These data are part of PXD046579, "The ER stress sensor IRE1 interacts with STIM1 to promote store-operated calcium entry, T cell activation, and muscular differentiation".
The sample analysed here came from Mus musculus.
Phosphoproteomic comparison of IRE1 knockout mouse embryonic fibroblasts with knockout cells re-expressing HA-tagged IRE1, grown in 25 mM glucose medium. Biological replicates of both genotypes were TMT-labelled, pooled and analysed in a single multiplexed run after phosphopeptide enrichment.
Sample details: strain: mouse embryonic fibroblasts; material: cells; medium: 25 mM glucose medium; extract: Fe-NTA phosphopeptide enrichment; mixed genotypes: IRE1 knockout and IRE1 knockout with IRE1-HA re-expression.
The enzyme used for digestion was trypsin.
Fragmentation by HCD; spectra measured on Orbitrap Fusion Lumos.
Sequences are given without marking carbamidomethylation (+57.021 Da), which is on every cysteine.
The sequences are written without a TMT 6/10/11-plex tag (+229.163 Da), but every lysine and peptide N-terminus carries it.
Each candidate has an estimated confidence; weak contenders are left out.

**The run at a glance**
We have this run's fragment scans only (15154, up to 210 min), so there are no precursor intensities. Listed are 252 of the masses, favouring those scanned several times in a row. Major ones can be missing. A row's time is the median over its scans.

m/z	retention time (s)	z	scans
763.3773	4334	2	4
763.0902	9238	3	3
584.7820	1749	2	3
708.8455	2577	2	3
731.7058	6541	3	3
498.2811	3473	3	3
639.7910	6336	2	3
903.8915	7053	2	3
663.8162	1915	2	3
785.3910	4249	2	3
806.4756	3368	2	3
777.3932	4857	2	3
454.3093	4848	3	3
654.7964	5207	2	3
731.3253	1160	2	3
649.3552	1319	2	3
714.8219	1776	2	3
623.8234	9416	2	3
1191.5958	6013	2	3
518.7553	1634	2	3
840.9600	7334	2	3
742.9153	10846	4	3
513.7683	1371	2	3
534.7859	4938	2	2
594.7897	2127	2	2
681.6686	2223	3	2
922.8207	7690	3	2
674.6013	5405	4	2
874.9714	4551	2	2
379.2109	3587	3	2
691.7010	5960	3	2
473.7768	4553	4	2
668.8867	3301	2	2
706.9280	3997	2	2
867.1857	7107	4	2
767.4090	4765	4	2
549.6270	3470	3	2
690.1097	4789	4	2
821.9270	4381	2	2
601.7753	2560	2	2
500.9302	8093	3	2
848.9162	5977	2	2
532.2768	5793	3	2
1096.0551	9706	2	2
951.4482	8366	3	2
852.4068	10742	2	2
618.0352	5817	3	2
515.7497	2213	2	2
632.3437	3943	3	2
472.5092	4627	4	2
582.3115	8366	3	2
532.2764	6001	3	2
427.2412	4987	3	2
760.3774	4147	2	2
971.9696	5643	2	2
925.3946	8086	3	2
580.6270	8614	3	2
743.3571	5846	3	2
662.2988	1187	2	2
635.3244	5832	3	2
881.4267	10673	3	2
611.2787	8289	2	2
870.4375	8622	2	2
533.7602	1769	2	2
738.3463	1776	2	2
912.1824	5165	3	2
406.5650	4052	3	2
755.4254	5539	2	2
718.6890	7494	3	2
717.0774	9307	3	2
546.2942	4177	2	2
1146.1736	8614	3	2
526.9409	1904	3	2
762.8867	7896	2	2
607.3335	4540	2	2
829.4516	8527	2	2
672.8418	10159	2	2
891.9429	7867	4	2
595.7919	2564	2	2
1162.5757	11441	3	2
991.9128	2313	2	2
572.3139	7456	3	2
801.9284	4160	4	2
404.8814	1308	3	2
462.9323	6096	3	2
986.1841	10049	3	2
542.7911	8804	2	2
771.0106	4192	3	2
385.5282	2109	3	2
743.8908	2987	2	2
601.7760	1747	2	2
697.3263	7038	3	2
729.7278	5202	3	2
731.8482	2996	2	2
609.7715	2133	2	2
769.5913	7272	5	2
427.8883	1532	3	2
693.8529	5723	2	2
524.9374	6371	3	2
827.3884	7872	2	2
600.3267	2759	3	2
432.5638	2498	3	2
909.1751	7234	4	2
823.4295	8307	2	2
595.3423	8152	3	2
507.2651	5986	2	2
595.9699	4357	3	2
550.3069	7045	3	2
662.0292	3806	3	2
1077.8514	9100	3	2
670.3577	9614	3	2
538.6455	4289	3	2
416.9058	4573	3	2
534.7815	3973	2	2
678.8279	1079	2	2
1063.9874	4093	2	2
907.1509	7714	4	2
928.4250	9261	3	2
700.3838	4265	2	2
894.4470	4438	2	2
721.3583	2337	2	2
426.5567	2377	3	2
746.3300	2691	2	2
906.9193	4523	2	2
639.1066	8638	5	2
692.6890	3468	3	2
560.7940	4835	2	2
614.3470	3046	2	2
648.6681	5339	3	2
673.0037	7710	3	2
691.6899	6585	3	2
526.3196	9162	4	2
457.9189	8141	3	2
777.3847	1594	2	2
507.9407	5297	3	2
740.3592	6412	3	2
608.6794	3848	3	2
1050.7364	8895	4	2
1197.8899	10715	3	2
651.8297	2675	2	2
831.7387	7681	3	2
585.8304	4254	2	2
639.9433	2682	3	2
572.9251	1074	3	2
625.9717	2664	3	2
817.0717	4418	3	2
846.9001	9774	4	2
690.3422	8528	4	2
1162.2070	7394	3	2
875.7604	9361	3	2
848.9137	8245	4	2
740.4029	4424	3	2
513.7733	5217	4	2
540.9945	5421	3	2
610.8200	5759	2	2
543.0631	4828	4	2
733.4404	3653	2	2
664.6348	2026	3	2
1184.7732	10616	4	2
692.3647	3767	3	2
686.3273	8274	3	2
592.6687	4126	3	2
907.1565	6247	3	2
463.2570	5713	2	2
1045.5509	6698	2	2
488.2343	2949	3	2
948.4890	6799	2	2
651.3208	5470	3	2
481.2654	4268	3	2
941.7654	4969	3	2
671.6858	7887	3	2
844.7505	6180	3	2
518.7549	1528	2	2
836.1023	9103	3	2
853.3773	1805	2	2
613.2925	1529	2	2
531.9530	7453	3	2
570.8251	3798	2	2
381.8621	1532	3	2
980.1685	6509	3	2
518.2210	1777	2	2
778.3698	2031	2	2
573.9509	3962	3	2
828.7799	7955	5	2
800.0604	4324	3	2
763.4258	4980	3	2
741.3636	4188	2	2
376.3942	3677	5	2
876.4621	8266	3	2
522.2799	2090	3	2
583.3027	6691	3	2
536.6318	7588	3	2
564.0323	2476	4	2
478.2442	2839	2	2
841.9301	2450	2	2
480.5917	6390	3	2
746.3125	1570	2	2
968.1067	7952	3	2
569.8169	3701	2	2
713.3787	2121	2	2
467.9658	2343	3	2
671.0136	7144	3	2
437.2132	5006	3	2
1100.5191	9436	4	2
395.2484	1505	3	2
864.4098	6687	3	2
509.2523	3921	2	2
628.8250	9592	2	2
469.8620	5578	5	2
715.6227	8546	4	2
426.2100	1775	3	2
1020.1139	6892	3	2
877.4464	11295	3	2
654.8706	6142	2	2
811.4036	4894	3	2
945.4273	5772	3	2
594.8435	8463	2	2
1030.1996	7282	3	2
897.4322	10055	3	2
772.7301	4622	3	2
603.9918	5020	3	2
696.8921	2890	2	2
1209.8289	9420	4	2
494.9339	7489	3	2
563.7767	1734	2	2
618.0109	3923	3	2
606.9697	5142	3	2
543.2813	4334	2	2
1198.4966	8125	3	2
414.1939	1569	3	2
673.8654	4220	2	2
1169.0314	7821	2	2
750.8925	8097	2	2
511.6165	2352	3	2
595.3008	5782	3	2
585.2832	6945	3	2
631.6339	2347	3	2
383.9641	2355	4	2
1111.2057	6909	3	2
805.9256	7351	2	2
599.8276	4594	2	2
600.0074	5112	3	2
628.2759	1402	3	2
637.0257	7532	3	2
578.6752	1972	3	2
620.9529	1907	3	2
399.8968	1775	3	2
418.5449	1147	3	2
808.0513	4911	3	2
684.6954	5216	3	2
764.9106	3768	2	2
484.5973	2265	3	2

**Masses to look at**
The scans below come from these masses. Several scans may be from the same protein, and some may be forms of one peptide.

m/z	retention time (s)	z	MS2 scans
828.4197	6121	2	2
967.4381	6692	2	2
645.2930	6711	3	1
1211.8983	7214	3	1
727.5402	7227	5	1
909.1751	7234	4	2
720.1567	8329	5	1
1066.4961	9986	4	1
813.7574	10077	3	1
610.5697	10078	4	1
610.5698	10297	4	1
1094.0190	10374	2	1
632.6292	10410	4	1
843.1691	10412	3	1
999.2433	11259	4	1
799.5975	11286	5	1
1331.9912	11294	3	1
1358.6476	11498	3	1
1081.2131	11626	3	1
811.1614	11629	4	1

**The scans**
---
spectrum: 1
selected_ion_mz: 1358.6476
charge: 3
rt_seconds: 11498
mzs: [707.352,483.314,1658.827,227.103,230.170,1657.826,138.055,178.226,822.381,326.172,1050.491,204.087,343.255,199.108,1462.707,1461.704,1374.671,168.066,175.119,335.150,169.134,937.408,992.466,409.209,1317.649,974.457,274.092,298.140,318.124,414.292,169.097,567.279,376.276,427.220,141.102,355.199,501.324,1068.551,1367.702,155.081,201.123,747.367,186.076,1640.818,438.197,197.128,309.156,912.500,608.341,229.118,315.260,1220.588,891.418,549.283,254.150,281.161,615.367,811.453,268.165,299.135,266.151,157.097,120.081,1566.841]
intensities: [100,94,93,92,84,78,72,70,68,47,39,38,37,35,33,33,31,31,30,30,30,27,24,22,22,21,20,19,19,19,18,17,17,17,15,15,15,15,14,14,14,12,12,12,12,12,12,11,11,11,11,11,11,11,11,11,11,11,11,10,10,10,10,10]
Interpreted peaks:
  141.102 int. AP-CO
  155.081 int. GP
  169.097 int. AP
  169.134 int. PV-CO
  175.119 y1
  197.128 int. PV
  199.108 int. PE-CO
  201.123 int. VT
  227.103 int. PE
  229.118 int. EV
  230.170 cleaved tag
  268.165 int. VAP
  298.140 int. APE
  299.135 int. SGPG
  315.260 a1
  318.124 y2-NH3
  326.172 int. PEV
  335.150 y2
  343.255 b1
  355.199 int. SAPV
  414.292 b2
  427.220 int. PEVT
  483.314 b3-H3PO4
  549.283 y4
  707.352 y6
  747.367 b5-H2O
  811.453 b7-H3PO4
  891.418 b7-H2O
  912.500 b8-H3PO4
  937.408 y8
  992.466 b8-H2O
  1050.491 y9
  1220.588 y11
  1317.649 y12
  1374.671 y13
  1461.704 y14
  1462.707 y14 iso1
  1657.826 y16
  1658.827 y16 iso1
Best hit: LAS[+79.9663]PSGSTSS[+79.9663]GLEVVAPEVTSAPVSGPGILDDSATICR
Match probability: 0.30
Not ruled out: LAS[+79.9663]PSGSTS[+79.9663]SGLEVVAPEVTSAPVSGPGILDDSATICR - 0.25; LAS[+79.9663]PSGSTSSGLEVVAPEVTS[+79.9663]APVSGPGILDDSATICR - 0.05; LASPS[+79.9663]GSTSS[+79.9663]GLEVVAPEVTSAPVSGPGILDDSATICR - 0.05
Same sequence; the site is what is uncertain.
From: Transcription intermediary factor 1-beta (Trim28, Q62318), if the peptide is right

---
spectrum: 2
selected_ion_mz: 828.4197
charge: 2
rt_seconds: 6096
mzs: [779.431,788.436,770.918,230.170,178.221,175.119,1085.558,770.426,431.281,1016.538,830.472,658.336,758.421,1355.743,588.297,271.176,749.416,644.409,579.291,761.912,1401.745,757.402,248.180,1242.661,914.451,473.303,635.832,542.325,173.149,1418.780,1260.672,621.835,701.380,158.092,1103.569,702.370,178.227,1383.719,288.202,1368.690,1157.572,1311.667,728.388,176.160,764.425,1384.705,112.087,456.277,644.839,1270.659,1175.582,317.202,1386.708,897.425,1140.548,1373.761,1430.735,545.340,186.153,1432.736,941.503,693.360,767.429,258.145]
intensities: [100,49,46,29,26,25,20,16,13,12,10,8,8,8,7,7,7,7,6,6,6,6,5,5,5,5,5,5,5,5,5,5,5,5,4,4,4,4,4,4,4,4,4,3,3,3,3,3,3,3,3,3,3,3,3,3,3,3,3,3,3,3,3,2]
Interpreted peaks:
  112.087 immonium R-NH3
  158.092 y1-NH3
  175.119 y1
  230.170 cleaved tag
  258.145 int. SGL
  271.176 y2-NH3
  288.202 y2
  317.202 b1
  456.277 b2-NH3
  473.303 b2
  542.325 b3-H3PO4
  545.340 y5
  579.291 b10-H3PO4++
  635.832 b11-H3PO4++
  644.409 y6
  728.388 b5-H3PO4
  779.431 parent-H3PO4++
  830.472 y8
  914.451 b7-H3PO4
  941.503 y9-H2O
  1016.538 y10
  1085.558 y11-H3PO4
  1157.572 b10-H3PO4
  1270.659 b11-H3PO4
Best hit: SRS[+79.9663]GEGEVSGLLR
Match probability: 0.99
From: Transcription intermediary factor 1-beta (Trim28, Q62318)

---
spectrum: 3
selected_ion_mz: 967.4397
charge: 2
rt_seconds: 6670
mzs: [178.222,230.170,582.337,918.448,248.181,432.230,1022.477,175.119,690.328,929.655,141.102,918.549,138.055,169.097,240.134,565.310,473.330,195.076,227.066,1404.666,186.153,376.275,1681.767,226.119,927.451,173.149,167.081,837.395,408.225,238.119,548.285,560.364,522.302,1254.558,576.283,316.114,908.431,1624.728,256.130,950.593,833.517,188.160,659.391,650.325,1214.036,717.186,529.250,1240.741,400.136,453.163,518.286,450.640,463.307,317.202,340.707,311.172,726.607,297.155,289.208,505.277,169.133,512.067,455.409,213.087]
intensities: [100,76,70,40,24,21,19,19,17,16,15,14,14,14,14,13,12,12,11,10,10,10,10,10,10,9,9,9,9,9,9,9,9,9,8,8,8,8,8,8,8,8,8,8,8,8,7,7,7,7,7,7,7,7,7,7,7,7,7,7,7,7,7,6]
Interpreted peaks:
  175.119 y1
  230.170 cleaved tag
  289.208 a1
  311.172 int. PVN
  317.202 b1
  408.225 int. PPVN
  432.230 b2
  548.285 a4
  565.310 y5-NH3
  576.283 b4
  582.337 y5
  690.328 b5
  837.395 b6
  908.431 b7
  918.448 parent-H3PO4++
  1022.477 b8
  1254.558 b10-H3PO4
  1404.666 y13-H3PO4
Best hit: SDGSNFANYS[+79.9663]PPVNR
Match probability: 0.99
From: AMSH-like protease (Stambpl1, Q76N33)

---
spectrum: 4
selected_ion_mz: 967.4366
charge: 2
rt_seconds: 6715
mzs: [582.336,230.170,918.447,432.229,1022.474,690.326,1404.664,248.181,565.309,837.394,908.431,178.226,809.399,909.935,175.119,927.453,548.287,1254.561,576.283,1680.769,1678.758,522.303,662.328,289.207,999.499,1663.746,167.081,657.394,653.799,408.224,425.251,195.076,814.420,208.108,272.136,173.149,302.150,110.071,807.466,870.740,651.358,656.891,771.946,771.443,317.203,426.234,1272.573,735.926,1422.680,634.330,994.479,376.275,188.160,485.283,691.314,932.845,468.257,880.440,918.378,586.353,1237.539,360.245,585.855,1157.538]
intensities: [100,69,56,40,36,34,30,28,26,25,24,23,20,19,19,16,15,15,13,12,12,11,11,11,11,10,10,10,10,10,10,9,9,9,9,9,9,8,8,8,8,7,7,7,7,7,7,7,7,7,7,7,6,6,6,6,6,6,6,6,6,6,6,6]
The same precursor as scan 3. Shared peaks include scan 3's b2, b4, b5, b6, b7, b8, y1 and y5.
Interpreted peaks:
  175.119 y1
  230.170 cleaved tag
  272.136 y2-NH3
  289.207 a1
  317.203 b1
  408.224 int. PPVN
  432.229 b2
  468.257 y4-NH3
  485.283 y4
  548.287 a4
  565.309 y5-NH3
  576.283 b4
  582.336 y5
  651.358 y6-H3PO4
  662.328 a5
  690.326 b5
  809.399 a6
  814.420 y7-H3PO4
  837.394 b6
  880.440 a7
  908.431 b7
  918.447 parent-H3PO4++
  994.479 a8
  999.499 y9-H3PO4
  1022.474 b8
  1254.561 b10-H3PO4
  1404.664 y13-H3PO4
Best hit: SDGSNFANYS[+79.9663]PPVNR
Match probability: 0.99
From: AMSH-like protease (Stambpl1, Q76N33)

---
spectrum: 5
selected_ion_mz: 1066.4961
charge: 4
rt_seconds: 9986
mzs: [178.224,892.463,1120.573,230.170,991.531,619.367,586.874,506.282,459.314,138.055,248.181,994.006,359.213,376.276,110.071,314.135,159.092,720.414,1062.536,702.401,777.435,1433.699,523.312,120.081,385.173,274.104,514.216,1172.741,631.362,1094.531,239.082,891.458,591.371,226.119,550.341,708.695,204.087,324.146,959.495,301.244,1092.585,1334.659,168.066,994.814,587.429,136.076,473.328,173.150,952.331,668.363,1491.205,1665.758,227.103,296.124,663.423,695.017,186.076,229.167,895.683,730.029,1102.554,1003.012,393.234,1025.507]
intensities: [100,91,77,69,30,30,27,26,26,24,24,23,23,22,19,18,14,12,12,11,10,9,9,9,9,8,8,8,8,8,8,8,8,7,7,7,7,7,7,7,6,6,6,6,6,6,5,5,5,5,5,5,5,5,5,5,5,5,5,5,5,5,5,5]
Interpreted peaks:
  110.071 immonium H
  120.081 immonium F
  159.092 immonium W
  227.103 int. EP
  230.170 cleaved tag
  274.104 int. TGD
  296.124 int. PTD-H2O
  314.135 int. PTD
  324.146 int. WH
  359.213 b1
  376.276 y1
  385.173 int. PTDA
  459.314 y2-CH4SO
  506.282 b2
  514.216 int. PTDAE
  523.312 y2
  591.371 a3
  619.367 b3
  631.362 y4-CH4SO
  702.401 b4-H2O
  720.414 b4
  777.435 b5
  892.463 b6
  991.531 b7
  1092.585 a8
  1094.531 y15-H3PO4++
  1102.554 b8-H2O
  1120.573 b8
  1172.741 y7-CH4SO
  1433.699 b11
Best hit: EFITGDVEPTDAESAWHS[+79.9663]ENEEEDKLAGDM[+15.9949]K
Match probability: 0.65
Not ruled out: EFITGDVEPTDAES[+79.9663]AWHSENEEEDKLAGDM[+15.9949]K - 0.20
Same sequence; the site is what is uncertain.
From: Nucleosome assembly protein 1-like 4 (Nap1l4, Q78ZA7)

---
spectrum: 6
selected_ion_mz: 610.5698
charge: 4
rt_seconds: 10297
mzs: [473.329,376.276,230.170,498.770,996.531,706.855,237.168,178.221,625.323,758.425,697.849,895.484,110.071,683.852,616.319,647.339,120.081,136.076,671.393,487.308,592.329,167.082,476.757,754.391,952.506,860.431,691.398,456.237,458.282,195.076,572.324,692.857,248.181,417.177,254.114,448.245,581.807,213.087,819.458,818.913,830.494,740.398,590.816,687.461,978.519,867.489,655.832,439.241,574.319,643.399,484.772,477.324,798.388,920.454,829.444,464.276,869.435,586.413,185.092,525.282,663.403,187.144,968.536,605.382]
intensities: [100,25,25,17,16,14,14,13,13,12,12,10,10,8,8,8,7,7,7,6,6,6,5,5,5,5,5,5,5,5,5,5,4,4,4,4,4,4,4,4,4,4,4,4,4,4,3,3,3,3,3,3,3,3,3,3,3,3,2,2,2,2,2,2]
Interpreted peaks:
  110.071 immonium H
  136.076 immonium Y
  230.170 cleaved tag
  237.168 y2++
  376.276 y1
  439.241 b6-H2O++
  448.245 b6++
  458.282 b2
  473.329 y2
  498.770 b7++
  572.324 b3
  581.807 b9-H3PO4++
  586.413 y3
  625.323 b10-H3PO4++
  643.399 a4
  671.393 b4
  687.461 y4
  706.855 b11-H3PO4++
  758.425 b5
  867.489 a6
  895.484 b6
  968.536 a7
  978.519 b7-H2O
  996.531 b7
Best hit: LDNVSHTPS[+79.9663]SYIETLPK
Match probability: 0.65
Not ruled out: LDNVSHTPSS[+79.9663]YIETLPK - 0.30
Same sequence; the site is what is uncertain.
From: Nucleosome assembly protein 1-like 4 (Nap1l4, Q78ZA7)

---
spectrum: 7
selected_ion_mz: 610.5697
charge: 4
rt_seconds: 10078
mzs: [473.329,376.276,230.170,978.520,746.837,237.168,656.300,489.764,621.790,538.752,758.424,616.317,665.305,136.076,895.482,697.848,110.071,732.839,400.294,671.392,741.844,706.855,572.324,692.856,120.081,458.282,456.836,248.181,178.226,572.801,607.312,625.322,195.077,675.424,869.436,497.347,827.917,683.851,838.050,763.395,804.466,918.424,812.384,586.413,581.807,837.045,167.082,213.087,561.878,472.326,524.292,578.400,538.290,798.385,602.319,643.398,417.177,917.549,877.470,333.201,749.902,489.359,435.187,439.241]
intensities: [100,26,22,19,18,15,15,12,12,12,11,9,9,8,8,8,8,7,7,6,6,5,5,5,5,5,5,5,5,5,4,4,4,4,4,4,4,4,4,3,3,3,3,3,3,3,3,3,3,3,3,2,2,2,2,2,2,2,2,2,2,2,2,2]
Interpreted peaks:
  110.071 immonium H
  136.076 immonium Y
  230.170 cleaved tag
  237.168 y2++
  376.276 y1
  435.187 int. PSSY
  439.241 b6-H2O++
  458.282 b2
  473.329 y2
  489.764 b7-H3PO4++
  538.290 b8-H3PO4++
  538.752 b7++
  572.324 b3
  581.807 b9-H3PO4++
  586.413 y3
  621.790 b9-H2O++
  625.322 b10-H3PO4++
  643.398 a4
  665.305 b10-H2O++
  671.392 b4
  706.855 b11-H3PO4++
  746.837 b11-H2O++
  758.424 b5
  763.395 b12-H3PO4++
  812.384 b12++
  827.917 b13-H3PO4++
  877.470 b6-H2O
  895.482 b6
  918.424 b14-H2O++
  978.520 b7-H3PO4
Best hit: LDNVSHT[+79.9663]PSSYIETLPK
Match probability: 0.98
From: Nucleosome assembly protein 1-like 4 (Nap1l4, Q78ZA7)

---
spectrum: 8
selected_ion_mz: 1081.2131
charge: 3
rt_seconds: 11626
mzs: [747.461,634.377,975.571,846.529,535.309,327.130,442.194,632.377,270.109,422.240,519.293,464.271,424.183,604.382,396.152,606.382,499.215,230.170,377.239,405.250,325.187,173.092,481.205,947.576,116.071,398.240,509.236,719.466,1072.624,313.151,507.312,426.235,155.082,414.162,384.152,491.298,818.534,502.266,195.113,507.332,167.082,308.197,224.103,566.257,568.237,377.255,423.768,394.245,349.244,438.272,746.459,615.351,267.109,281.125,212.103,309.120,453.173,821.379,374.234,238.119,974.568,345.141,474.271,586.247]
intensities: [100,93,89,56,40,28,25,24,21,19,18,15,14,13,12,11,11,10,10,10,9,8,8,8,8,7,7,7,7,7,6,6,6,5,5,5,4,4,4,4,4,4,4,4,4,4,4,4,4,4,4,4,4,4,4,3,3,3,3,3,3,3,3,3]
Interpreted peaks:
  116.071 y1
  155.082 y2-H2O
  173.092 y2
  195.113 int. PP
  212.103 int. GPG
  230.170 cleaved tag
  270.109 y3-H2O
  308.197 int. PPL
  313.151 int. PSAG
  325.187 int. PLN
  327.130 y4-H2O
  345.141 y4
  349.244 a1
  377.239 b1
  405.250 int. PPPL
  422.240 int. PPLN
  424.183 y5-H2O
  426.235 int. PSAGL
  438.272 int. PLNL
  442.194 y5
  464.271 b2
  481.205 y6-H2O
  499.215 y6
  507.312 a3
  519.293 int. PPPLN
  535.309 b3
  568.237 y7-H2O
  586.247 y7
  606.382 a4
  632.377 int. PPPLNL
  634.377 b4
  719.466 a5
  747.461 b5
  818.534 a6
  846.529 b6
  947.576 a7
  975.571 b7
  1072.624 b8
Best hit: FSAVLVEPPPLNLPSAGLS[+79.9663]SQELSGPGDGP
Match probability: 0.30
Not ruled out: FSAVLVEPPPLNLPSAGLSS[+79.9663]QELSGPGDGP - 0.30; FSAVLVEPPPLNLPS[+79.9663]AGLSSQELSGPGDGP - 0.25
Same sequence; the site is what is uncertain.
From: Transcription intermediary factor 1-beta (Trim28, Q62318)

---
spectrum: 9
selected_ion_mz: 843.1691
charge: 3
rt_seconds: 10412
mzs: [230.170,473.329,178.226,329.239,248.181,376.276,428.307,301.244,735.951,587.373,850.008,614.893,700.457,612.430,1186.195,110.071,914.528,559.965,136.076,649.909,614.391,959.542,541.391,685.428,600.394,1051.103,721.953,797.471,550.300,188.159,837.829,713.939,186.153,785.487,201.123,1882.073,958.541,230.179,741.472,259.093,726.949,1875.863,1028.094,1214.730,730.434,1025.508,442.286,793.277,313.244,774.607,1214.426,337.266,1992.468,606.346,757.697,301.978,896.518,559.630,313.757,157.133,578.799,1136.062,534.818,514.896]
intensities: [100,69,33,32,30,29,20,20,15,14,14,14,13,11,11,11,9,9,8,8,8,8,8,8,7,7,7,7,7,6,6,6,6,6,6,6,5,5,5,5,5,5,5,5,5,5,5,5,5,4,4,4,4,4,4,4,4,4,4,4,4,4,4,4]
Interpreted peaks:
  201.123 int. TV
  230.170 cleaved tag
  259.093 int. EE
  301.244 a1
  329.239 b1
  376.276 y1
  428.307 b2
  473.329 y2
  541.391 b3
  587.373 y3
  606.346 y9-H2O++
  612.430 b4
  614.391 b7++
  649.909 b8++
  685.428 b9++
  700.457 y4
  726.949 b10-H2O++
  735.951 b10++
  741.472 b5
  785.487 b11++
  850.008 b12++
  914.528 b13++
  958.541 y6
  1028.094 b15++
Best hit: VVIAEKEAATVEELNPK
Match probability: 0.99
From: Nucleosome assembly protein 1-like 4 (Nap1l4, Q78ZA7)

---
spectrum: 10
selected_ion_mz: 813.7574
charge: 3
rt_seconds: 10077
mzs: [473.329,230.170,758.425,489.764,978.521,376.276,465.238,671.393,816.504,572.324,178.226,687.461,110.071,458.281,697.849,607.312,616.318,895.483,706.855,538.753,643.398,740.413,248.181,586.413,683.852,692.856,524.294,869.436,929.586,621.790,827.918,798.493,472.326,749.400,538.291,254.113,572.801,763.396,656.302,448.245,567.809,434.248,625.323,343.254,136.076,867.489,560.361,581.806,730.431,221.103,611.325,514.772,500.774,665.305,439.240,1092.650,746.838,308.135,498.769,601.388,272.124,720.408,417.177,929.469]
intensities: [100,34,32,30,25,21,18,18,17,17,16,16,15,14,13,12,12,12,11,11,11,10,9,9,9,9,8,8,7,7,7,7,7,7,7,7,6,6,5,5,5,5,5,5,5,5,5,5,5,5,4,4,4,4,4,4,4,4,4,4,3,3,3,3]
The same neutral mass as scan 7, at another charge and at about the same time. The peaks in common include that scan's b3, b4, b5, b6, b7++, y1, y2 and y3.
Interpreted peaks:
  110.071 immonium H
  136.076 immonium Y
  230.170 cleaved tag
  254.113 int. PSS-H2O
  272.124 int. PSS
  343.254 b1
  376.276 y1
  439.240 b6-H2O++
  448.245 b6++
  458.281 b2
  473.329 y2
  489.764 b7-H3PO4++
  538.291 b8-H3PO4++
  538.753 b7++
  572.324 b3
  581.806 b9-H3PO4++
  586.413 y3
  621.790 b9-H2O++
  625.323 b10-H3PO4++
  643.398 a4
  665.305 b10-H2O++
  671.393 b4
  687.461 y4
  706.855 b11-H3PO4++
  730.431 a5
  740.413 b5-H2O
  746.838 b11-H2O++
  758.425 b5
  763.396 b12-H3PO4++
  798.493 y5-H2O
  816.504 y5
  827.918 b13-H3PO4++
  867.489 a6
  895.483 b6
  929.586 y6
  978.521 b7-H3PO4
  1092.650 y7
Best hit: LDNVSHT[+79.9663]PSSYIETLPK
Match probability: 0.99
From: Nucleosome assembly protein 1-like 4 (Nap1l4, Q78ZA7)

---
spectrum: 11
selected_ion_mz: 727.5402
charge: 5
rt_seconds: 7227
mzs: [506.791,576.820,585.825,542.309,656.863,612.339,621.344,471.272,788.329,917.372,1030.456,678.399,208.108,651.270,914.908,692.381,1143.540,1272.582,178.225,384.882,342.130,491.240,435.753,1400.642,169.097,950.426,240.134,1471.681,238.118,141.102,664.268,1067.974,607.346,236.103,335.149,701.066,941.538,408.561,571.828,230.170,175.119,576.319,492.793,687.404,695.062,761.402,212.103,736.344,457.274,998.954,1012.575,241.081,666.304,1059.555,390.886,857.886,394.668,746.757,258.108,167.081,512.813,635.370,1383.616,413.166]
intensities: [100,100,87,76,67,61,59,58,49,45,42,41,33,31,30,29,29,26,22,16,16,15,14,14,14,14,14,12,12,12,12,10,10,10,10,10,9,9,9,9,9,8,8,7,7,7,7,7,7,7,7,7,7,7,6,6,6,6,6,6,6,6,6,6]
Interpreted peaks:
  141.102 int. PA-CO
  169.097 int. PA
  175.119 y1
  230.170 cleaved tag
  240.134 int. PAA
  258.108 int. QE
  335.149 y2
  394.668 y6++
  435.753 b7++
  471.272 b8++
  491.240 y4
  506.791 b9++
  542.309 b10++
  576.820 b11-H2O++
  585.825 b11++
  612.339 b12-H2O++
  621.344 b12++
  651.270 y5
  656.863 b13++
  666.304 y19+++
  692.381 b14++
  736.344 y12++
  788.329 y6
  857.886 y15++
  914.908 y17++
  917.372 y7
  941.538 b8
  950.426 y18++
  998.954 y19++
  1012.575 b9
  1030.456 y8
  1143.540 y9
  1272.582 y10
  1383.616 y11-NH3
  1400.642 y11
  1471.681 y12
Best hit: RPAASSAAAASAAASS[+79.9663]PAGGGGEAQELLEHCGVCR
Match probability: 0.80
Not ruled out: RPAASSAAAASAAAS[+79.9663]SPAGGGGEAQELLEHCGVCR - 0.15
Same sequence; the site is what is uncertain.
From: Transcription intermediary factor 1-beta (Trim28, Q62318)

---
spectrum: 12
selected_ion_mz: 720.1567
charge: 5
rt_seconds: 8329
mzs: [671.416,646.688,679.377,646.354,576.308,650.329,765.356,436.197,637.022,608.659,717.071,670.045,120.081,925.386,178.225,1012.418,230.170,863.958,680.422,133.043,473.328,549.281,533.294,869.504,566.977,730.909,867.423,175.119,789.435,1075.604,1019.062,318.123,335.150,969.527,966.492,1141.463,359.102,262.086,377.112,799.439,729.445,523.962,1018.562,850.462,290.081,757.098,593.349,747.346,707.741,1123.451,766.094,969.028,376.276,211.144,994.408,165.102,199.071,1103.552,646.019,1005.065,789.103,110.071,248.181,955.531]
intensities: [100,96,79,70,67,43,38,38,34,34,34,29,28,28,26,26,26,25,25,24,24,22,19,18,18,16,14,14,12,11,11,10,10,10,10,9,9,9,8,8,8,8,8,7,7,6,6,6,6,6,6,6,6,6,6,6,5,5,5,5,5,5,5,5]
Interpreted peaks:
  110.071 immonium H
  120.081 immonium F
  133.043 immonium C(cam)
  175.119 y1
  211.144 int. PL
  230.170 cleaved tag
  262.086 int. TC
  290.081 int. CE
  318.123 y2-NH3
  335.150 y2
  359.102 int. CES-H2O
  377.112 int. CES
  436.197 y3
  533.294 b9+++
  549.281 y4
  576.308 b10+++
  593.349 b3
  608.659 b11+++
  646.354 b12+++
  646.688 b12+++ iso1
  650.329 y5
  679.377 b13+++
  717.071 b14+++
  730.909 b8++
  747.346 y6-H2O
  765.356 y6
  766.094 b15+++
  799.439 b9++
  863.958 b10++
  867.423 b5
  925.386 y7
  966.492 b6
  969.028 b12++
  969.527 b12++ iso1
  994.408 y8-H2O
  1012.418 y8
  1018.562 b13++
  1019.062 b13++ iso1
  1103.552 b7
  1123.451 y9-H2O
  1141.463 y9
Best hit: TVYCNVHKHEPLVLFCESCDTLTCR
Match probability: 0.99
From: Transcription intermediary factor 1-beta (Trim28, Q62318)

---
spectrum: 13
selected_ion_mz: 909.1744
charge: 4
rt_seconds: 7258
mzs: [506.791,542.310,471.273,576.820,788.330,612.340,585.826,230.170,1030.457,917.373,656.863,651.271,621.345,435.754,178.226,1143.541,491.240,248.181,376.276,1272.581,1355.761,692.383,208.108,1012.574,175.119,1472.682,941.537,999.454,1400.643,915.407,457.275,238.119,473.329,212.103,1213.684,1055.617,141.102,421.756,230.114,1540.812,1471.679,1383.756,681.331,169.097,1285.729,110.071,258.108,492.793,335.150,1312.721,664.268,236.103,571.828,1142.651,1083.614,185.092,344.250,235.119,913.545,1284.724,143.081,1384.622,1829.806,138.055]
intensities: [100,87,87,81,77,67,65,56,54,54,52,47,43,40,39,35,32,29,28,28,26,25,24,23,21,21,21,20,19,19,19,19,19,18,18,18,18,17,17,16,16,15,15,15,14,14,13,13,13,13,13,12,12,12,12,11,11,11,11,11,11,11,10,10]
Interpreted peaks:
  110.071 immonium H
  141.102 int. PA-CO
  143.081 int. AA
  169.097 int. PA
  175.119 y1
  212.103 int. AAS-H2O
  230.114 int. AAS
  230.170 cleaved tag
  258.108 int. QE
  335.150 y2
  435.754 b7++
  471.273 b8++
  491.240 y4
  506.791 b9++
  542.310 b10++
  576.820 b11-H2O++
  585.826 b11++
  612.340 b12-H2O++
  621.345 b12++
  651.271 y5
  656.863 b13++
  692.383 b14++
  788.330 y6
  913.545 a8
  917.373 y7
  941.537 b8
  1012.574 b9
  1030.457 y8
  1055.617 a10
  1083.614 b10
  1143.541 y9
  1272.581 y10
  1284.724 a13
  1285.729 a13 iso1
  1312.721 b13
  1355.761 a14
  1383.756 b14
  1400.643 y11
  1471.679 y12
  1472.682 y12 iso1
Best hit: RPAASSAAAASAAASS[+79.9663]PAGGGGEAQELLEHCGVCR
Match probability: 0.80
Not ruled out: RPAASSAAAASAAAS[+79.9663]SPAGGGGEAQELLEHCGVCR - 0.15
Same sequence; the site is what is uncertain.
From: Transcription intermediary factor 1-beta (Trim28, Q62318)

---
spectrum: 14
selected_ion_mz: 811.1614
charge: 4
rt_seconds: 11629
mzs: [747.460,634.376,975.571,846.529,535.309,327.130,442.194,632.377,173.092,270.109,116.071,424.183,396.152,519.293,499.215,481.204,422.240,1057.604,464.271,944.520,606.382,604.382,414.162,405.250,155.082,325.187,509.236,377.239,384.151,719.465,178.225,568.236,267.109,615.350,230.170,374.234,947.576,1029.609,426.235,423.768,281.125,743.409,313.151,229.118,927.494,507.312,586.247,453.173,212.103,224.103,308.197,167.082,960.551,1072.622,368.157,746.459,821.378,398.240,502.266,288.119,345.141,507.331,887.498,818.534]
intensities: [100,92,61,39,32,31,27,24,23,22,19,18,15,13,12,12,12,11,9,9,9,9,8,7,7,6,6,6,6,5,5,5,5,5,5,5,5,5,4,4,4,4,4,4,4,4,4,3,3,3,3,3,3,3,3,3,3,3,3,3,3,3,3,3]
Interpreted peaks:
  116.071 y1
  155.082 y2-H2O
  173.092 y2
  212.103 int. GPG
  229.118 int. VE
  230.170 cleaved tag
  270.109 y3-H2O
  288.119 y3
  308.197 int. PPL
  313.151 int. PSAG
  325.187 int. PLN
  327.130 y4-H2O
  345.141 y4
  377.239 b1
  405.250 int. PPPL
  422.240 int. PPLN
  424.183 y5-H2O
  426.235 int. PSAGL
  442.194 y5
  464.271 b2
  481.204 y6-H2O
  499.215 y6
  507.312 a3
  519.293 int. PPPLN
  535.309 b3
  568.236 y7-H2O
  586.247 y7
  606.382 a4
  632.377 int. PPPLNL
  634.376 b4
  719.465 a5
  747.460 b5
  818.534 a6
  846.529 b6
  947.576 a7
  975.571 b7
  1072.622 b8
Best hit: FSAVLVEPPPLNLPSAGLSS[+79.9663]QELSGPGDGP
Match probability: 0.35
Not ruled out: FSAVLVEPPPLNLPSAGLS[+79.9663]SQELSGPGDGP - 0.35; FSAVLVEPPPLNLPS[+79.9663]AGLSSQELSGPGDGP - 0.25
Same sequence; the site is what is uncertain.
From: Transcription intermediary factor 1-beta (Trim28, Q62318)

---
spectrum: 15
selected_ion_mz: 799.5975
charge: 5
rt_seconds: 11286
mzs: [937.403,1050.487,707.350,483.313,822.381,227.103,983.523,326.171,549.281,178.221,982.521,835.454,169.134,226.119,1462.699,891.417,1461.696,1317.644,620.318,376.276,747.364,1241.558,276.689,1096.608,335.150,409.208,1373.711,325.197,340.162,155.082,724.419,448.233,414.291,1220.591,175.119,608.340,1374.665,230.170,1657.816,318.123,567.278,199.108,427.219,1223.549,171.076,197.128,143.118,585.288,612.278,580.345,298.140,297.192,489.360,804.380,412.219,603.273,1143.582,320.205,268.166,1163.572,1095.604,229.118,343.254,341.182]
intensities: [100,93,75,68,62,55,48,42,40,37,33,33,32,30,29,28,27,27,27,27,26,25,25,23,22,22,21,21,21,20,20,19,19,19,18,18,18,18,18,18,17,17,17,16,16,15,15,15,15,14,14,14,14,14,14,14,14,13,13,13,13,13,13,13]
Interpreted peaks:
  155.082 int. GP
  169.134 int. PV-CO
  175.119 y1
  197.128 int. PV
  199.108 int. PE-CO
  227.103 int. PE
  229.118 int. EV
  230.170 cleaved tag
  268.166 int. VAP
  298.140 int. APE
  318.123 y2-NH3
  326.171 int. PEV
  335.150 y2
  341.182 int. PVSG
  343.254 b1
  414.291 b2
  427.219 int. PEVT
  448.233 y3
  483.313 b3-H3PO4
  549.281 y4
  585.288 int. PEVTSA
  620.318 y5
  707.350 y6
  724.419 b6-H3PO4
  747.364 b5-H2O
  804.380 b6-H2O
  891.417 b7-H2O
  937.403 y8
  1050.487 y9
  1143.582 b11-H3PO4
  1163.572 y10
  1220.591 y11
  1223.549 b11-H2O
  1241.558 b11
  1317.644 y12
  1374.665 y13
  1461.696 y14
  1462.699 y14 iso1
  1657.816 y16
Best hit: LAS[+79.9663]PSGSTSSGLEVVAPEVTSAPVSGPGILDDSATICR
Match probability: 0.98
From: Transcription intermediary factor 1-beta (Trim28, Q62318)

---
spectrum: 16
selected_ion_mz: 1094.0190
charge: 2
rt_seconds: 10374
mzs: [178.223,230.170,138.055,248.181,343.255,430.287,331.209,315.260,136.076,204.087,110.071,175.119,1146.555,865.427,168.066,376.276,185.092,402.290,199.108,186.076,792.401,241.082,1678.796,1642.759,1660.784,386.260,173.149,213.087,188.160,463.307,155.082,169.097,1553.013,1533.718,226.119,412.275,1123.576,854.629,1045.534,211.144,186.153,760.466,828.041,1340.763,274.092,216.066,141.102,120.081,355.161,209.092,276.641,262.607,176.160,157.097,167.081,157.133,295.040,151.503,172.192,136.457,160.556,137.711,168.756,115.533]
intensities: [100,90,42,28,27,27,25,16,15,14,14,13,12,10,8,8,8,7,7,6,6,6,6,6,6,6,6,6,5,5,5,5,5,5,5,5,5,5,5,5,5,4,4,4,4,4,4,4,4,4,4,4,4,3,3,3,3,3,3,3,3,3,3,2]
Interpreted peaks:
  120.081 immonium F
  136.076 immonium Y
  175.119 y1
  230.170 cleaved tag
  315.260 a1
  331.209 y3
  343.255 b1
  355.161 int. PQE
  402.290 a2
  412.275 b2-H2O
  430.287 b2
  792.401 y7
  1146.555 y10
Best hit: LSPPYSS[+79.9663]PQEFAQDVGR
Match probability: 0.60
Not ruled out: LSPPYS[+79.9663]SPQEFAQDVGR - 0.15; LSPPY[+79.9663]SSPQEFAQDVGR - 0.10
Same sequence; the site is what is uncertain.
From: Transcription intermediary factor 1-beta (Trim28, Q62318)

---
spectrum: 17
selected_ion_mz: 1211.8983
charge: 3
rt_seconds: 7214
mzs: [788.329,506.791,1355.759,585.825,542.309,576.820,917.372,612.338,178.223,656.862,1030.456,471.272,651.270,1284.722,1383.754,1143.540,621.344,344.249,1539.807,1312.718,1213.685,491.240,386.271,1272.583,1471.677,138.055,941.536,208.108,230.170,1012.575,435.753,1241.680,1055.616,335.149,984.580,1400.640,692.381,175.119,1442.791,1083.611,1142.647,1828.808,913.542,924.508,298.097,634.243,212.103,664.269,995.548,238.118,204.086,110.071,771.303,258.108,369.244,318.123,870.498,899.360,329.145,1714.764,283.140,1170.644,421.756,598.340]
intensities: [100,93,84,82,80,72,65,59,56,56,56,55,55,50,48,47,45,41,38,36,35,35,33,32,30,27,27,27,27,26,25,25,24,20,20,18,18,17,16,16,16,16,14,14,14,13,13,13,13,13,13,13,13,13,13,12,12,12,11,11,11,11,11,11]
Interpreted peaks:
  110.071 immonium H
  175.119 y1
  230.170 cleaved tag
  258.108 int. QE
  283.140 int. PAGG
  298.097 int. HC
  318.123 y2-NH3
  329.145 int. EAQ
  335.149 y2
  386.271 b1
  435.753 b7++
  471.272 b8++
  491.240 y4
  506.791 b9++
  542.309 b10++
  576.820 b11-H2O++
  585.825 b11++
  612.338 b12-H2O++
  621.344 b12++
  634.243 y5-NH3
  651.270 y5
  656.862 b13++
  692.381 b14++
  771.303 y6-NH3
  788.329 y6
  870.498 b7
  899.360 y7-H2O
  913.542 a8
  917.372 y7
  924.508 b8-NH3
  941.536 b8
  984.580 a9
  995.548 b9-NH3
  1012.575 b9
  1030.456 y8
  1055.616 a10
  1083.611 b10
  1142.647 a11
  1143.540 y9
  1170.644 b11
  1213.685 a12
  1241.680 b12
  1272.583 y10
  1284.722 a13
  1312.718 b13
  1355.759 a14
  1383.754 b14
  1400.640 y11
  1471.677 y12
  1539.807 b16-H3PO4
  1714.764 y15
  1828.808 y17
Best hit: RPAASSAAAASAAASS[+79.9663]PAGGGGEAQELLEHCGVCR
Match probability: 0.90
Not ruled out: RPAASSAAAASAAAS[+79.9663]SPAGGGGEAQELLEHCGVCR - 0.05
Same sequence; the site is what is uncertain.
From: Transcription intermediary factor 1-beta (Trim28, Q62318)

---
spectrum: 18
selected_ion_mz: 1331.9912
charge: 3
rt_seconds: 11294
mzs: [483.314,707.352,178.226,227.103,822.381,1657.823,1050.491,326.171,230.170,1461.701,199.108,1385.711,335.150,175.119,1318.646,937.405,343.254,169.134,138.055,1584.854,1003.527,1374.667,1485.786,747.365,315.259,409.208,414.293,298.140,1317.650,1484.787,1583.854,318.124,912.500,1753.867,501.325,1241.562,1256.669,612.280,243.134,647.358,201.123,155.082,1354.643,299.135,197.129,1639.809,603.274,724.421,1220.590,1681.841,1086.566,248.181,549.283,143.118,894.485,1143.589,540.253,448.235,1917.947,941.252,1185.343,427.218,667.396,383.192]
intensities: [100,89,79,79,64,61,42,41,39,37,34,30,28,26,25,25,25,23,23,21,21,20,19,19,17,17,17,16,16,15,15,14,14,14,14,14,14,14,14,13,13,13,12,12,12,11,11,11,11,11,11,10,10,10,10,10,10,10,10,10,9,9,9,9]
Same neutral mass as scan 15, in a different charge state and at about the same time. Shared peaks include scan 15's y6, y8, y9, y11, y12, y13, y14 and y16.
Interpreted peaks:
  155.082 int. GP
  169.134 int. PV-CO
  175.119 y1
  197.129 int. PV
  199.108 int. PE-CO
  201.123 int. VT
  227.103 int. PE
  230.170 cleaved tag
  243.134 int. LE
  298.140 int. APE
  299.135 int. SGPG
  315.259 a1
  318.124 y2-NH3
  326.171 int. PEV
  335.150 y2
  343.254 b1
  414.293 b2
  427.218 int. PEVT
  448.235 y3
  483.314 b3-H3PO4
  549.283 y4
  667.396 b5-H3PO4
  707.352 y6
  724.421 b6-H3PO4
  747.365 b5-H2O
  912.500 b8-H3PO4
  937.405 y8
  1050.491 y9
  1086.566 b10-H3PO4
  1143.589 b11-H3PO4
  1220.590 y11
  1241.562 b11
  1256.669 b12-H3PO4
  1317.650 y12
  1318.646 y12 iso1
  1354.643 b12
  1374.667 y13
  1385.711 b13-H3PO4
  1461.701 y14
  1484.787 b14-H3PO4
  1485.786 b14-H3PO4 iso1
  1583.854 b15-H3PO4
  1584.854 b15-H3PO4 iso1
  1639.809 y16-H2O
  1657.823 y16
  1681.841 b15
Best hit: LAS[+79.9663]PSGSTSSGLEVVAPEVTSAPVSGPGILDDSATICR
Match probability: 0.90
Not ruled out: LASPS[+79.9663]GSTSSGLEVVAPEVTSAPVSGPGILDDSATICR - 0.05
Same sequence; the site is what is uncertain.
From: Transcription intermediary factor 1-beta (Trim28, Q62318)

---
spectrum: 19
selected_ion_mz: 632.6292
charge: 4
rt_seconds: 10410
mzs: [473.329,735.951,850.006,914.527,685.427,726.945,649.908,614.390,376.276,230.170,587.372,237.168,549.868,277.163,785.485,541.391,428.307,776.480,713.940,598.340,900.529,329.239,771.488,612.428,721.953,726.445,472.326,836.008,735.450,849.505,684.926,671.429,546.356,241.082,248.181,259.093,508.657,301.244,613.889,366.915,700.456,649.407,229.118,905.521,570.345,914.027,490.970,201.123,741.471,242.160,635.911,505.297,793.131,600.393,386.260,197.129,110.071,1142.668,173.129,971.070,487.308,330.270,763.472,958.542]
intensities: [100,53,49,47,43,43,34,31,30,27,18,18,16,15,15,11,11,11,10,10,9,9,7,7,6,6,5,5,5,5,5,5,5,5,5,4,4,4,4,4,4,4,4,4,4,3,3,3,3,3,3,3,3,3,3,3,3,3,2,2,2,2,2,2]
Same neutral mass as scan 9, at another charge and at about the same time. Recurring here: scan 9's b11++, b12++, b13++, y1, y2, y3, y4 and y6.
Interpreted peaks:
  173.129 int. TV-CO
  201.123 int. TV
  229.118 int. VE
  230.170 cleaved tag
  237.168 y2++
  241.082 int. EE-H2O
  259.093 int. EE
  301.244 a1
  329.239 b1
  376.276 y1
  428.307 b2
  473.329 y2
  487.308 int. EK
  541.391 b3
  549.868 b6++
  570.345 y3-NH3
  587.372 y3
  612.428 b4
  614.390 b7++
  649.908 b8++
  671.429 int. IAEK
  685.427 b9++
  700.456 y4
  726.945 b10-H2O++
  735.951 b10++
  741.471 b5
  776.480 b11-H2O++
  785.485 b11++
  850.006 b12++
  905.521 b13-H2O++
  914.527 b13++
  958.542 y6
  971.070 b14++
Best hit: VVIAEKEAATVEELNPK
Match probability: 0.99
From: Nucleosome assembly protein 1-like 4 (Nap1l4, Q78ZA7)

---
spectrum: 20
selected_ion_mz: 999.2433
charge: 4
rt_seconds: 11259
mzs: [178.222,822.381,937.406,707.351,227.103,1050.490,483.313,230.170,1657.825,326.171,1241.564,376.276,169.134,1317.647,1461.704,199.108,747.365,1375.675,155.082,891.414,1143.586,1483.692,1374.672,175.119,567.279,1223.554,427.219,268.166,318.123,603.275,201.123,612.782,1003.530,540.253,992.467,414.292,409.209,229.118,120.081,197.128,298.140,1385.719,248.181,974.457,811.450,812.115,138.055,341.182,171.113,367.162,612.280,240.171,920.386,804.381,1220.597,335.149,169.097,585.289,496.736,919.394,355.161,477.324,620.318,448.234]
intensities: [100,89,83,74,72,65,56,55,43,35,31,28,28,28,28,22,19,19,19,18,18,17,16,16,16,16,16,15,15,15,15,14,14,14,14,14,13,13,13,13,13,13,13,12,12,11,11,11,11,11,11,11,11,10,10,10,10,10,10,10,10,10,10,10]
Same neutral mass as scan 15, in a different charge state and at about the same time. Shared peaks include that scan's y6, y8, y9, y11, y12, y13, y14 and y16.
Interpreted peaks:
  155.082 int. GP
  169.097 int. AP
  169.134 int. PV-CO
  171.113 int. GL
  175.119 y1
  197.128 int. PV
  199.108 int. PE-CO
  201.123 int. VT
  227.103 int. PE
  229.118 int. EV
  230.170 cleaved tag
  268.166 int. VAP
  298.140 int. APE
  318.123 y2-NH3
  326.171 int. PEV
  335.149 y2
  341.182 int. PVSG
  414.292 b2
  427.219 int. PEVT
  448.234 y3
  483.313 b3-H3PO4
  585.289 int. PEVTSA
  620.318 y5
  707.351 y6
  747.365 b5-H2O
  804.381 b6-H2O
  811.450 b7-H3PO4
  891.414 b7-H2O
  919.394 y8-H2O
  920.386 y8-NH3
  937.406 y8
  992.467 b8-H2O
  1050.490 y9
  1143.586 b11-H3PO4
  1220.597 y11
  1223.554 b11-H2O
  1241.564 b11
  1317.647 y12
  1374.672 y13
  1375.675 y13 iso1
  1385.719 b13-H3PO4
  1461.704 y14
  1483.692 b13
  1657.825 y16
Best hit: LAS[+79.9663]PSGSTSSGLEVVAPEVTSAPVSGPGILDDSATICR
Match probability: 0.90
From: Transcription intermediary factor 1-beta (Trim28, Q62318)

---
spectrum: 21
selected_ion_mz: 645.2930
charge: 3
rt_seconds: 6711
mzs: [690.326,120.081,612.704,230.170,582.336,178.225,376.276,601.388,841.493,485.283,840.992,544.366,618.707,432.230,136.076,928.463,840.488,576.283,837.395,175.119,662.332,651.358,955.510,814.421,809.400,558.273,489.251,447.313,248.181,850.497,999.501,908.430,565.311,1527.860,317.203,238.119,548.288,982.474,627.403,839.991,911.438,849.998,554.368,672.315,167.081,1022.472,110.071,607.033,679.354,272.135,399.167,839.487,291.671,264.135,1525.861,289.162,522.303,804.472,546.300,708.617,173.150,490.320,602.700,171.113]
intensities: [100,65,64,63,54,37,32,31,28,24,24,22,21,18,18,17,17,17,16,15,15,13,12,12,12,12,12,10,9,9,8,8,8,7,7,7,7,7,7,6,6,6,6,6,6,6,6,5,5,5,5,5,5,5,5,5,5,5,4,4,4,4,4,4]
The same neutral mass as scan 4, in a different charge state and at about the same time. Recurring here: scan 4's b4, b5, b6, b7, b8, y1, y4 and y5.
Interpreted peaks:
  120.081 immonium F
  136.076 immonium Y
  175.119 y1
  230.170 cleaved tag
  272.135 y2-NH3
  289.162 y2
  291.671 y5++
  317.203 b1
  432.230 b2
  485.283 y4
  489.251 b3
  548.288 a4
  558.273 b4-H2O
  565.311 y5-NH3
  576.283 b4
  582.336 y5
  651.358 y6-H3PO4
  662.332 a5
  672.315 b5-H2O
  690.326 b5
  809.400 a6
  814.421 y7-H3PO4
  837.395 b6
  908.430 b7
  928.463 y8-H3PO4
  999.501 y9-H3PO4
  1022.472 b8
Best hit: SDGSNFANYS[+79.9663]PPVNR
Match probability: 0.99
From: AMSH-like protease (Stambpl1, Q76N33)

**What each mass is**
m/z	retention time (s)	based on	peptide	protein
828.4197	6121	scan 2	SRS[+79.9663]GEGEVSGLLR	Trim28
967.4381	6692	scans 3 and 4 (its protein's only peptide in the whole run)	SDGSNFANYS[+79.9663]PPVNR	Stambpl1 (rests on one peptide)
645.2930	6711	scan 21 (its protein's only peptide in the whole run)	SDGSNFANYS[+79.9663]PPVNR	Stambpl1 (rests on one peptide)
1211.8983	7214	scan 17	RPAASSAAAASAAASS[+79.9663]PAGGGGEAQELLEHCGVCR (site uncertain)	Trim28
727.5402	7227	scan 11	RPAASSAAAASAAASS[+79.9663]PAGGGGEAQELLEHCGVCR (site uncertain)	Trim28
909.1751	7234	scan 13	RPAASSAAAASAAASS[+79.9663]PAGGGGEAQELLEHCGVCR (site uncertain)	Trim28
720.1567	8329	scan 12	TVYCNVHKHEPLVLFCESCDTLTCR	Trim28
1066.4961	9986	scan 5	EFITGDVEPTDAESAWHS[+79.9663]ENEEEDKLAGDM[+15.9949]K (site uncertain)	Nap1l4
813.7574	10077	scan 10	LDNVSHT[+79.9663]PSSYIETLPK	Nap1l4
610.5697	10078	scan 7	LDNVSHT[+79.9663]PSSYIETLPK	Nap1l4
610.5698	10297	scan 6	LDNVSHTPS[+79.9663]SYIETLPK (site uncertain)	Nap1l4
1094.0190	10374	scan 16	LSPPYSS[+79.9663]PQEFAQDVGR (site uncertain)	Trim28
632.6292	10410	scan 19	VVIAEKEAATVEELNPK	Nap1l4
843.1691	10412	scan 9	VVIAEKEAATVEELNPK	Nap1l4
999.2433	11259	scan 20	LAS[+79.9663]PSGSTSSGLEVVAPEVTSAPVSGPGILDDSATICR	Trim28
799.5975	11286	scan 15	LAS[+79.9663]PSGSTSSGLEVVAPEVTSAPVSGPGILDDSATICR	Trim28
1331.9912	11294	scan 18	LAS[+79.9663]PSGSTSSGLEVVAPEVTSAPVSGPGILDDSATICR (site uncertain)	Trim28
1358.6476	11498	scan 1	LAS[+79.9663]PSGSTSS[+79.9663]GLEVVAPEVTSAPVSGPGILDDSATICR (only a guess)	Trim28, if the peptide is right
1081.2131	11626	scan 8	FSAVLVEPPPLNLPSAGLS[+79.9663]SQELSGPGDGP (site uncertain)	Trim28
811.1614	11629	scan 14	FSAVLVEPPPLNLPSAGLSS[+79.9663]QELSGPGDGP (site uncertain)	Trim28

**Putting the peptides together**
- Scans 2, 8, 11, 12, 13, 14, 15, 16, 17, 18 and 20: 6 peptides of Transcription intermediary factor 1-beta (Trim28, Q62318). These scans cover residues 36-70, 207-231, 471-483, 592-629, 751-767 and 805-834 of its 834 residues. Scan 1 may belong here too.
- Scans 5, 6, 7, 9, 10 and 19: 3 peptides of Nucleosome assembly protein 1-like 4 (Nap1l4, Q78ZA7). These scans cover residues 45-61, 108-138 and 141-157 of its 375 residues.